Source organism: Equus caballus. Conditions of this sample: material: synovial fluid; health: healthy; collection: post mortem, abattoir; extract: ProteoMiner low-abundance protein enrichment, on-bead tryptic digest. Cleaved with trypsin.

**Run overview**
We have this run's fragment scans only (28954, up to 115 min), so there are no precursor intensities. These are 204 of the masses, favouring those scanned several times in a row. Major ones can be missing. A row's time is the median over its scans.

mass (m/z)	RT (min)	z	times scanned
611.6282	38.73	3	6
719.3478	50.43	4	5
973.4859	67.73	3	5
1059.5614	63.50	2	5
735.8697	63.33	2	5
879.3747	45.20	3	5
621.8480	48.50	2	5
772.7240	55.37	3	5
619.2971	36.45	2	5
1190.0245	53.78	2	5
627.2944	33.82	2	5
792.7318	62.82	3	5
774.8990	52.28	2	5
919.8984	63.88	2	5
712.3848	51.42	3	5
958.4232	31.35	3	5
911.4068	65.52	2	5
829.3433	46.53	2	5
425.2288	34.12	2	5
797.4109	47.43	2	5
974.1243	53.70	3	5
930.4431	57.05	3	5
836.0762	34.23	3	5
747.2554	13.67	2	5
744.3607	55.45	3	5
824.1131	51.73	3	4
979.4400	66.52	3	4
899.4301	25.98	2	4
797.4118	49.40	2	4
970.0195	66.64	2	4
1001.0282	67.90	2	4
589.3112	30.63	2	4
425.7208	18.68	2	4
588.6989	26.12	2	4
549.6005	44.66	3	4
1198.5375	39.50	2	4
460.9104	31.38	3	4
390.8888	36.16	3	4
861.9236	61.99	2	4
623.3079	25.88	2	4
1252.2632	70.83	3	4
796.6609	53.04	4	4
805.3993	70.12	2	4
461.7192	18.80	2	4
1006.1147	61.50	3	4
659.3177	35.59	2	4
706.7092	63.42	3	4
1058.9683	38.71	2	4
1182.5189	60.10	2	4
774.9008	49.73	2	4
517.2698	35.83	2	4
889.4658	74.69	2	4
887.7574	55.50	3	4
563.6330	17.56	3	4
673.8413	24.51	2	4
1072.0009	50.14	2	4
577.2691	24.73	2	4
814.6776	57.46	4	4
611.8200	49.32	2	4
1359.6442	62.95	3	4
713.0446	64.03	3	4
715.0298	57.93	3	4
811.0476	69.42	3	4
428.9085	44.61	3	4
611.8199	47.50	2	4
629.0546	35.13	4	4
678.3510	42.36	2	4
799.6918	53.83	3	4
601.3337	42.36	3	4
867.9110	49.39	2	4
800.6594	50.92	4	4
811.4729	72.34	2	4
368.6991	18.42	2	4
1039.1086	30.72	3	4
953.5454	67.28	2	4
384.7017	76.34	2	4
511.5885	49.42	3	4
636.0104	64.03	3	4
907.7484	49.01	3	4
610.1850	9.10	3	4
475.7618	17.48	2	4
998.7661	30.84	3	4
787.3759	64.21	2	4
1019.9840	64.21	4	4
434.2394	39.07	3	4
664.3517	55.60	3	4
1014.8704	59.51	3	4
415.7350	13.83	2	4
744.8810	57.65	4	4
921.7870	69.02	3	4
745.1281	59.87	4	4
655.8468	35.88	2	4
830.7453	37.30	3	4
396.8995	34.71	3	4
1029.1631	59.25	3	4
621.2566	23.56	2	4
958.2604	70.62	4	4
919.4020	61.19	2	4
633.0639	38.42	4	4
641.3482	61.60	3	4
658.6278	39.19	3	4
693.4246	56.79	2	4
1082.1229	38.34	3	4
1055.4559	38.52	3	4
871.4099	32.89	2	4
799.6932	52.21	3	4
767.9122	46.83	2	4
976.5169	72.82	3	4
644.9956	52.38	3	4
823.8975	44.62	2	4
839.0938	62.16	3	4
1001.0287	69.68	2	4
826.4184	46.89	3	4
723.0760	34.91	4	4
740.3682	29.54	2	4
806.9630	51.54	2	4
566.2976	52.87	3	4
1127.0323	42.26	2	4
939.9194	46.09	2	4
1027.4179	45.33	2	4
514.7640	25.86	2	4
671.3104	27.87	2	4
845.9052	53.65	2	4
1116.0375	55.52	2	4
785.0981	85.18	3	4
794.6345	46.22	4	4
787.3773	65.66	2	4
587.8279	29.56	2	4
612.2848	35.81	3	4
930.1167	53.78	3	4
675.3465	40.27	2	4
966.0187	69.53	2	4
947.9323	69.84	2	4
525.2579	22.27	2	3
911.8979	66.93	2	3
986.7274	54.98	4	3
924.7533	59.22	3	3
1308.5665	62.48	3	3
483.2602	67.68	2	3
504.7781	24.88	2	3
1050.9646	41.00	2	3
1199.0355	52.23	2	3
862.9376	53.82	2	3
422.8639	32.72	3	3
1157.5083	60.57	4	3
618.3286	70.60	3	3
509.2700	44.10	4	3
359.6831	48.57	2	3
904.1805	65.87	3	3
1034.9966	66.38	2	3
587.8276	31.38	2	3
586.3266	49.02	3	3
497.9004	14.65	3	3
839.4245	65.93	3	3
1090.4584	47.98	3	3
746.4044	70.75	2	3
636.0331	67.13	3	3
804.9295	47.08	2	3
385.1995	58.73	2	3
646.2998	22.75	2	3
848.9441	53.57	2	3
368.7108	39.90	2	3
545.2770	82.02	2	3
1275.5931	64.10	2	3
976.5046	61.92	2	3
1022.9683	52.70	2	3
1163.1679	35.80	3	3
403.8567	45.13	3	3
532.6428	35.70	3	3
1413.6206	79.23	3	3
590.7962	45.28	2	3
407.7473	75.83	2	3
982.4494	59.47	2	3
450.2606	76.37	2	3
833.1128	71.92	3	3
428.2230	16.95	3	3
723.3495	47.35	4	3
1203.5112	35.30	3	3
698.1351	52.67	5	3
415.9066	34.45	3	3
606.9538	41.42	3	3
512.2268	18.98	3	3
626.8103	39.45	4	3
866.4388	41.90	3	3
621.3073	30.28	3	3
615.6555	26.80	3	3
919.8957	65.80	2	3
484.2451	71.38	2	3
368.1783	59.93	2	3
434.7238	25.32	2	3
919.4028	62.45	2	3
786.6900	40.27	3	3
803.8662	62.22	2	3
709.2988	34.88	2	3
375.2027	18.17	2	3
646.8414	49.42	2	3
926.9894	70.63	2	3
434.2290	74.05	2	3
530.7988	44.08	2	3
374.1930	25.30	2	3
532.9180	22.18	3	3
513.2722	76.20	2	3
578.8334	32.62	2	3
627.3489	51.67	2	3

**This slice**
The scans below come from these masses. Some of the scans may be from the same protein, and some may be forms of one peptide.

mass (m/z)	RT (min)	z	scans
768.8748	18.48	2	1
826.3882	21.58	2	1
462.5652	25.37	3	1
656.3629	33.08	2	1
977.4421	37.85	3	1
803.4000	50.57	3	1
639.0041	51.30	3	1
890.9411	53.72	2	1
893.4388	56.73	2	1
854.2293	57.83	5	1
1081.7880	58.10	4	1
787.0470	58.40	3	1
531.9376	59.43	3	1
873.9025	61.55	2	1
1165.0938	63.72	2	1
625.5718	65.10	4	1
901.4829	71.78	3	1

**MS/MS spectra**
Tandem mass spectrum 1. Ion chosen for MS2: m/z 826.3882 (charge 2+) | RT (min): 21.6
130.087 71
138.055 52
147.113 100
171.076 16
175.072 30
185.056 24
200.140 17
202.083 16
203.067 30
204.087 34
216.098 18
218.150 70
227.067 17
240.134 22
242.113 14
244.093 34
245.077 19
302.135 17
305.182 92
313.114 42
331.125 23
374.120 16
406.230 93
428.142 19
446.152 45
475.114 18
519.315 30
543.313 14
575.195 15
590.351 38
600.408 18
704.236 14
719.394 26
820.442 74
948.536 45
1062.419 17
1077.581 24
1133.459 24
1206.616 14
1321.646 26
Best match: DSQDEEKTEALTSAK, probability 99%
What each peak is: 130.087 y1-NH3, 147.113 y1, 175.072 a2, 185.056 b2-H2O, 200.140 y2-H2O, 203.067 b2, 216.098 internal SQ, 218.150 y2, 227.067 internal DE-H2O, 244.093 internal QD, 245.077 internal DE, 302.135 internal TEA, 305.182 y3, 313.114 b3-H2O, 331.125 b3, 374.120 internal DEE, 406.230 y4, 428.142 b4-H2O, 446.152 b4, 519.315 y5, 575.195 b5, 590.351 y6, 704.236 b6, 719.394 y7, 820.442 y8, 948.536 y9, 1062.419 b9, 1077.581 y10, 1133.459 b10, 1206.616 y11, 1321.646 y12

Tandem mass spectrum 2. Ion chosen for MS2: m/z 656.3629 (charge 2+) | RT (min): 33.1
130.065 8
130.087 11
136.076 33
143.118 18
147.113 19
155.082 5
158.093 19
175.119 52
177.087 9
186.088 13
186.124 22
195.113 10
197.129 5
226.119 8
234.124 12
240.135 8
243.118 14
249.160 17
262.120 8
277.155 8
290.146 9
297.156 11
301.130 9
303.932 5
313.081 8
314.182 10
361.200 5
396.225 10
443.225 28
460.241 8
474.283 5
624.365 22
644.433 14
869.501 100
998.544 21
Best match: [Carbamidomethyl]-AGKEPGLQIWR, probability 70% or anything else, probability 30%
What each peak is: 155.082 internal PG, 158.093 a2, 175.119 y1, 186.088 b2, 186.124 internal GK, 290.146 b6-H2O^2+, 297.156 b3-NH3, 314.182 b3, 361.200 y2, 396.225 internal PGLQ, 443.225 b4, 474.283 y3, 869.501 y7, 998.544 y8

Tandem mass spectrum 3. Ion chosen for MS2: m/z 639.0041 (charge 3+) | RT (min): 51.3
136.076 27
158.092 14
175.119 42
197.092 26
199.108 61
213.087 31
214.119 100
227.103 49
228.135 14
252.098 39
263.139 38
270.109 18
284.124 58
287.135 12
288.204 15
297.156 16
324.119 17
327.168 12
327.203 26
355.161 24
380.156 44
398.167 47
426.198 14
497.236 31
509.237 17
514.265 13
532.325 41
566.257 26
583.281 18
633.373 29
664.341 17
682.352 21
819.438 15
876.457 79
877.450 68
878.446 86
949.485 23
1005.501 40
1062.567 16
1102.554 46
Best match: [Carbamidomethyl]-QTQVSVLPEGGETPLFR, probability 60% or anything else, probability 40%
What each peak is: 158.092 a1, 175.119 y1, 270.109 b2-NH3, 284.124 internal PEG, 287.135 b2, 398.167 b3-NH3, 497.236 b4-NH3, 514.265 b4, 532.325 y4, 583.281 b5-H2O, 633.373 y5, 682.352 b6-H2O, 819.438 y7, 876.457 y8, 1005.501 y9, 1102.554 y10

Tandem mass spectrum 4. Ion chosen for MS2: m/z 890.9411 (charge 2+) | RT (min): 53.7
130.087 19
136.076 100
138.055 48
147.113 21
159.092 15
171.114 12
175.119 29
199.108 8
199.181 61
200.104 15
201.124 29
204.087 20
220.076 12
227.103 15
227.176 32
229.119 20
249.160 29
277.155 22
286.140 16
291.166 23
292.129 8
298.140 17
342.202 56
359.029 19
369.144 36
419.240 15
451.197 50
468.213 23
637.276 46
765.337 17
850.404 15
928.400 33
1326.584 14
Best match: ILDLGNNIYQWC[Carbamidomethyl]GSK, probability 99%
What each peak is: 130.087 y1-NH3, 136.076 Imm-Y, 147.113 y1, 159.092 Imm-W, 171.114 internal LG, 199.181 a2, 201.124 internal LD-CO, 227.176 b2, 229.119 internal LD, 249.160 internal IY-CO, 277.155 internal IY, 286.140 internal DLG, 291.166 y3, 292.129 internal YQ, 342.202 b3, 451.197 y4, 637.276 y5, 765.337 y6, 928.400 y7, 1326.584 y11

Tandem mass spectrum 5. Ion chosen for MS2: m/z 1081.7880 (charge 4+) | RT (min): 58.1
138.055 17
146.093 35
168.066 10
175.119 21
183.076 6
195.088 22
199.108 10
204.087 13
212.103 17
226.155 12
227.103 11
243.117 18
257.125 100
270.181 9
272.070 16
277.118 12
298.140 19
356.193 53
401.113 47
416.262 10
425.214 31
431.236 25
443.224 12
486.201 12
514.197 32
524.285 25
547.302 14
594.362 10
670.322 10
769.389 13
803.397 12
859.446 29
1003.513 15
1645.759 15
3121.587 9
Best match: [Carbamidomethyl]-AQVSVFEEGAEPEAMLQVLGPKPTLPEATEDTVKEDAANR, probability 40% or anything else, probability 60%
What each peak is: 175.119 y1, 199.108 internal PT, 226.155 internal PK, 227.103 internal EP, 257.125 b2, 270.181 internal VLG, 277.118 internal FE, 298.140 internal AEP, 356.193 b3, 425.214 b4-H2O, 431.236 y4, 443.224 b4, 524.285 b5-H2O, 670.322 internal PEAMLQ, 803.397 y7, 1003.513 y9, 1645.759 y15

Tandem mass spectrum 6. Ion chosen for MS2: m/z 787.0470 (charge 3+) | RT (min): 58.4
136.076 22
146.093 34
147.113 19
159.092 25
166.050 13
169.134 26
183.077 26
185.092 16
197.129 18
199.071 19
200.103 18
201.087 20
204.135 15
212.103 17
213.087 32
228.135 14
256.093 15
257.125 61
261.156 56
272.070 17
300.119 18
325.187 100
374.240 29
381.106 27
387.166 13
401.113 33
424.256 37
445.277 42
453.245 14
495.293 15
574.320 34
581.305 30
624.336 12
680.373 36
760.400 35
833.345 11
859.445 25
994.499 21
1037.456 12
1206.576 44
Best match: [Carbamidomethyl]-AQPVQVAEGSEPDSFWEALGGK, probability 65% or anything else, probability 35%
What each peak is: 147.113 y1, 159.092 Imm-W, 169.134 internal PV-CO, 183.077 internal AE-H2O, 185.092 internal PD-CO, 197.129 internal PV, 201.087 internal AE, 204.135 y2, 213.087 internal PD, 228.135 internal VQ, 257.125 b2, 261.156 y3, 300.119 internal PDS, 325.187 internal QPV, 374.240 y4, 387.166 internal WEA, 424.256 internal PVQV, 445.277 y5, 453.245 b4, 495.293 internal PVQVA, 574.320 y6, 581.305 b5, 624.336 internal PVQVAE, 680.373 b6, 760.400 y7, 994.499 y9, 1206.576 y11

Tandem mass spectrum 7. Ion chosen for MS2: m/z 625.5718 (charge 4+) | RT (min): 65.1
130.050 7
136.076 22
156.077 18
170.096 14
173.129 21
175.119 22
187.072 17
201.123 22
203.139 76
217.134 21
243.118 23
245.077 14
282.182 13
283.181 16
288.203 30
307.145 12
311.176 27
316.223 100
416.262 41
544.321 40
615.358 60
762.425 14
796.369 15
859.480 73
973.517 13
Best match: VSNGAGPMVVSLVADENPFAQGALR, probability 90%
What each peak is: 173.129 internal SL-CO, 175.119 y1, 187.072 internal AD, 201.123 internal SL, 245.077 internal DE, 288.203 y2, 416.262 y4, 544.321 y5, 615.358 y6, 762.425 y7, 796.369 b9-NH3, 859.480 y8, 973.517 y9

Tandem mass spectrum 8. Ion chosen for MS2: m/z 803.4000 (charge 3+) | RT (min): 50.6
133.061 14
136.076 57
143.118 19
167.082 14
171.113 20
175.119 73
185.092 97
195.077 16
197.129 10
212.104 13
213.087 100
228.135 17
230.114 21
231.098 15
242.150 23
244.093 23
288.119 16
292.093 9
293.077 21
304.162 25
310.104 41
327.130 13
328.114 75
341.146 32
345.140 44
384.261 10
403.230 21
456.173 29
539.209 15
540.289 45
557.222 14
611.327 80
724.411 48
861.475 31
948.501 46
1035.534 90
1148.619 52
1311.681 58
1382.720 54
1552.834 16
Best match: DPDQTEGLGLAYLSSHIAHVER, probability 99%
What each peak is: 136.076 Imm-Y, 143.118 internal GL-CO, 171.113 internal GL, 175.119 y1, 185.092 a2, 195.077 b2-H2O, 212.104 internal QT-H2O, 213.087 b2, 228.135 internal GLG, 230.114 internal QT, 231.098 internal TE, 242.150 internal GLA, 244.093 internal DQ, 288.119 internal TEG, 304.162 y2, 310.104 b3-H2O, 327.130 internal DQT-H2O, 328.114 b3, 341.146 internal PDQ, 345.140 internal DQT, 403.230 y3, 456.173 b4, 539.209 b5-H2O, 540.289 y4, 557.222 b5, 611.327 y5, 724.411 y6, 861.475 y7, 948.501 y8, 1035.534 y9, 1148.619 y10, 1311.681 y11, 1382.720 y12, 1552.834 y14

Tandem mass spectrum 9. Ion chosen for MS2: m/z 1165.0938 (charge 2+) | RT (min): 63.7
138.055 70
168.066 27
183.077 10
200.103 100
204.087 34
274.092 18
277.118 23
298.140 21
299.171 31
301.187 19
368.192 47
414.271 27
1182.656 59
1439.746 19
Best match: AQVSVFEEGAEPEAMLQVLGPK, probability 90%
What each peak is: 183.077 b2-NH3, 200.103 b2, 277.118 internal FE, 298.140 internal AEP, 299.171 b3, 301.187 y3, 368.192 b4-H2O, 414.271 y4, 1182.656 y11, 1439.746 y14

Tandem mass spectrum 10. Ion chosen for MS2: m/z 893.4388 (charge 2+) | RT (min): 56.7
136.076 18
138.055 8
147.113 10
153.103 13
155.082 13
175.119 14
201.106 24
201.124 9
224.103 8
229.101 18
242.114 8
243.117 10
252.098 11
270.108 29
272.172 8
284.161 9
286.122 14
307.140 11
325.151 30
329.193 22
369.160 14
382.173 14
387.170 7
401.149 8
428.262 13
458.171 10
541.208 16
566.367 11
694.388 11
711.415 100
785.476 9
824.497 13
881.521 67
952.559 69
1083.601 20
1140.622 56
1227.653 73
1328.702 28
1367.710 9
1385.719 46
Best match: N[Deamidated]GPMGTSGMAGLP[Oxidation]GLVGPR, probability 99%
What each peak is: 155.082 internal GP, 175.119 y1, 201.106 internal PM-CO, 229.101 internal PM, 242.114 a3, 252.098 b3-H2O, 270.108 b3, 272.172 y2, 284.161 internal GLP[Oxidation], 286.122 internal GPM, 329.193 y3, 387.170 internal PMGT, 401.149 b4, 428.262 y4, 458.171 b5, 541.208 b6-H2O, 694.388 y7-NH3, 711.415 y7, 824.497 y8, 881.521 y9, 952.559 y10, 1083.601 y11, 1140.622 y12, 1227.653 y13, 1328.702 y14, 1367.710 y15-H2O, 1385.719 y15

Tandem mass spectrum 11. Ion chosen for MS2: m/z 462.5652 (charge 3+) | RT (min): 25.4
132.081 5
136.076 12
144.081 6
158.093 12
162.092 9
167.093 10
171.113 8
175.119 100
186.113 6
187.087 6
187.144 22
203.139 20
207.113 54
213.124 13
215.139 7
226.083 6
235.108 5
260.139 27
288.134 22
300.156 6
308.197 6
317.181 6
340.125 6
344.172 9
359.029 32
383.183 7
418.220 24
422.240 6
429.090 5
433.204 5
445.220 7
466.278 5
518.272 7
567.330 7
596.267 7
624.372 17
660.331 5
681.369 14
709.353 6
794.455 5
Best match: SFENNLNTYKR, probability 99%
What each peak is: 136.076 Imm-Y, 158.093 y1-NH3, 175.119 y1, 207.113 a2, 235.108 b2, 466.278 y3, 567.330 y4, 681.369 y5, 794.455 y6

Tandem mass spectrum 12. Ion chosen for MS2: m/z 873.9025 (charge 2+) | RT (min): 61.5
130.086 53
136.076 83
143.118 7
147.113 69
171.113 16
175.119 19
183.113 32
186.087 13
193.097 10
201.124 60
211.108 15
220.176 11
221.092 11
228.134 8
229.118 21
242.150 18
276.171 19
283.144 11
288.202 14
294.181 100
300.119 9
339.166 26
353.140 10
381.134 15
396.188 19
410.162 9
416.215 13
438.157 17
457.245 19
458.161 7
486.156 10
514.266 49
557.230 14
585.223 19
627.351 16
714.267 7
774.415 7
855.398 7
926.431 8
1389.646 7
Best match: EVQGFESATFLGYFK with an aluminium ion in place of three protons (+23.958 Da); the site is not settled, probability 90%
What each peak is: 130.086 y1-NH3, 136.076 Imm-Y, 143.118 internal LG-CO, 147.113 y1, 171.113 internal LG, 186.087 internal QG, 193.097 internal GY-CO, 221.092 internal GY, 228.134 internal VQ, 276.171 y2-H2O, 294.181 y2, 353.140 a3, 381.134 b3, 410.162 a4, 438.157 b4, 457.245 y3, 514.266 y4, 557.230 a5, 585.223 b5, 627.351 y5, 714.267 b6, 774.415 y6

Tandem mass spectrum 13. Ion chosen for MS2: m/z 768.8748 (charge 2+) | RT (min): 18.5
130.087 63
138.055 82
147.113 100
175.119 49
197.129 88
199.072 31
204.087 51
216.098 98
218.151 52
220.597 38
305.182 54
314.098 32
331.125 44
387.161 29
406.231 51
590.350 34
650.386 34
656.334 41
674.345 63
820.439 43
Relative to scan 1, the neutral mass is about 115.03 Da lighter. Recurring here: that scan's y1, y2, y3, y4, y6 and y8. Moved by the same mass: scan 1's b3 to 216.098 (b2 here), b4 to 331.125 (b3 here).
Best match: SQDEEKTEALTSAK, probability 99%
What each peak is: 130.087 y1-NH3, 147.113 y1, 199.072 b2-NH3, 216.098 b2, 218.151 y2, 305.182 y3, 314.098 b3-NH3, 331.125 b3, 406.231 y4, 590.350 y6, 820.439 y8

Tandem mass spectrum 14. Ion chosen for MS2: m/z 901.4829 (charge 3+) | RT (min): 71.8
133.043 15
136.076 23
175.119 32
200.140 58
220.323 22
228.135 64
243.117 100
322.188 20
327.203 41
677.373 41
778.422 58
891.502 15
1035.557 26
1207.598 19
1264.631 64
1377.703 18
Best match: NLVQLGITNLC[Carbamidomethyl]VIGGDGSLTGANIFR, probability 90%
What each peak is: 133.043 Imm-C(cam), 175.119 y1, 200.140 a2, 228.135 b2, 322.188 y2, 327.203 b3, 677.373 y6, 778.422 y7, 891.502 y8, 1035.557 y10, 1207.598 y12, 1264.631 y13, 1377.703 y14

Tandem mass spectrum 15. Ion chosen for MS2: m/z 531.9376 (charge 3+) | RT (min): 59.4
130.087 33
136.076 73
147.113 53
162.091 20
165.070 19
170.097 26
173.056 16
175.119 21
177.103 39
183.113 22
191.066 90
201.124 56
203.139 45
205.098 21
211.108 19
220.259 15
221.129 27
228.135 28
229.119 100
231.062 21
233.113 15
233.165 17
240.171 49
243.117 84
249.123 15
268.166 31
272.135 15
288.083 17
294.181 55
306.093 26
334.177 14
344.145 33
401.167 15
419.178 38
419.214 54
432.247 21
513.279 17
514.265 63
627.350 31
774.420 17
Against scan 12, this peptide measures about 153.00 Da lighter. Recurring here: that scan's y1, y2, y4, y5 and y6. Shifted by that mass: scan 12's b3 to 228.135 (b2 here).
Best match: VQGFESATFLGYFK, probability 90%
What each peak is: 130.087 y1-NH3, 136.076 Imm-Y, 147.113 y1, 211.108 b2-NH3, 228.135 b2, 249.123 y4-NH3^2+, 294.181 y2, 334.177 internal LGY, 514.265 y4, 627.350 y5, 774.420 y6

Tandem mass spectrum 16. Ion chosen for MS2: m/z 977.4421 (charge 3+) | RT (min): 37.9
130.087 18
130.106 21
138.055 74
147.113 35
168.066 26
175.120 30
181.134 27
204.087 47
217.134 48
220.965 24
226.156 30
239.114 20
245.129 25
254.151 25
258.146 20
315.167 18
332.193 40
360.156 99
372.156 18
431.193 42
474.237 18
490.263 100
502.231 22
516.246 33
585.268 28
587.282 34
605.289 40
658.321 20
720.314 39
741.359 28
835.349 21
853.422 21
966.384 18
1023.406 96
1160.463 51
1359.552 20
Best match: [Carbamidomethyl]-VPFDAATLHTSTAMAAQHGMDDDGTGQK, probability 75% or anything else, probability 25%
What each peak is: 130.087 y1-NH3, 147.113 y1, 217.134 internal PF-CO, 226.156 a2, 239.114 internal HT, 245.129 internal PF, 254.151 b2, 258.146 y2-NH3, 315.167 y3-NH3, 332.193 y3, 360.156 internal PFD, 431.193 internal PFDA, 490.263 y5, 502.231 internal PFDAA, 516.246 b4, 587.282 b5, 605.289 y6, 658.321 b6, 720.314 y7, 741.359 b7-H2O, 835.349 y8, 966.384 y9, 1023.406 y10, 1160.463 y11, 1359.552 y13

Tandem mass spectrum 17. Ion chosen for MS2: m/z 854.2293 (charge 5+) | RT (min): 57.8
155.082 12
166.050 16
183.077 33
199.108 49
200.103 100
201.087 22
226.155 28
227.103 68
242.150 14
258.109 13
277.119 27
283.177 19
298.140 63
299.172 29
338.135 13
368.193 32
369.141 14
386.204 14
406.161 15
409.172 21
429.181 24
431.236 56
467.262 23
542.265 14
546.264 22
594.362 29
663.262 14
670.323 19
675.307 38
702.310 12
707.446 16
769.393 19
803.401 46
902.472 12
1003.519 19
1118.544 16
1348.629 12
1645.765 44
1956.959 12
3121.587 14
Best match: AQVSVFEEGAEPEAMLQVLGPKPTLPEATEDTVKEDAANR, probability 90%
What each peak is: 155.082 internal GP, 183.077 b2-NH3, 199.108 internal PT, 200.103 b2, 201.087 internal AE, 226.155 internal PK, 227.103 internal EP, 242.150 internal LQ, 258.109 internal EGA, 277.119 internal FE, 283.177 internal GPK, 298.140 internal AEP, 299.172 b3, 368.193 b4-H2O, 386.204 b4, 406.161 internal FEE, 429.181 internal PEAM, 431.236 y4, 467.262 b5-H2O, 542.265 internal PEAML, 546.264 y5, 670.323 internal PEAMLQ, 675.307 y6, 803.401 y7, 902.472 y8, 1003.519 y9, 1118.544 y10, 1348.629 y12, 1645.765 y15, 1956.959 y18

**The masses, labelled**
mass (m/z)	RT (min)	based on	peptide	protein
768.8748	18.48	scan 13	SQDEEKTEALTSAK	GSN
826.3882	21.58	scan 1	DSQDEEKTEALTSAK	GSN
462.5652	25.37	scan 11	SFENNLNTYKR	PFKP
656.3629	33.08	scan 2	[Carbamidomethyl]-AGKEPGLQIWR (uncertain)	GSN, if the peptide is right
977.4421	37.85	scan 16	[Carbamidomethyl]-VPFDAATLHTSTAMAAQHGMDDDGTGQK (uncertain)	GSN, if the peptide is right
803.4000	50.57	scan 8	DPDQTEGLGLAYLSSHIAHVER	GSN
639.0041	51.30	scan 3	[Carbamidomethyl]-QTQVSVLPEGGETPLFR (uncertain)	GSN, if the peptide is right
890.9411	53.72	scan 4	ILDLGNNIYQWC[Carbamidomethyl]GSK	GSN
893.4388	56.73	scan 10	N[Deamidated]GPMGTSGMAGLP[Oxidation]GLVGPR	ADIB
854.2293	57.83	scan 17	AQVSVFEEGAEPEAMLQVLGPKPTLPEATEDTVKEDAANR	GSN
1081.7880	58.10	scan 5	[Carbamidomethyl]-AQVSVFEEGAEPEAMLQVLGPKPTLPEATEDTVKEDAANR (only a guess)	GSN, if the peptide is right
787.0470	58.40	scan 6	[Carbamidomethyl]-AQPVQVAEGSEPDSFWEALGGK (uncertain)	GSN, if the peptide is right
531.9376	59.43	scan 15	VQGFESATFLGYFK	GSN
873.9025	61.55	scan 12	EVQGFESATFLGYFK with an aluminium ion in place of three protons (+23.958 Da); the site is not settled	GSN
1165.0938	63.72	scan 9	AQVSVFEEGAEPEAMLQVLGPK	GSN
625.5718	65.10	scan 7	VSNGAGPMVVSLVADENPFAQGALR	GSN
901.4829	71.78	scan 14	NLVQLGITNLC[Carbamidomethyl]VIGGDGSLTGANIFR	PFKP

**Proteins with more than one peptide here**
- Scans 1, 4, 7, 8, 9, 12, 13, 15 and 17: 9 peptides of Gelsolin (GSN, Q28372). These scans cover residues 97-111, 166-180, 205-244, 252-276, 347-368 and 663-677 of its 731 residues. Scans 2, 3, 5, 6 and 16 may belong here too.
- Scans 11 and 14: 2 peptides of ATP-dependent 6-phosphofructokinase (PFKP, A0A3Q2H4G7). These scans cover residues 114-139 and 387-397 of its 842 residues.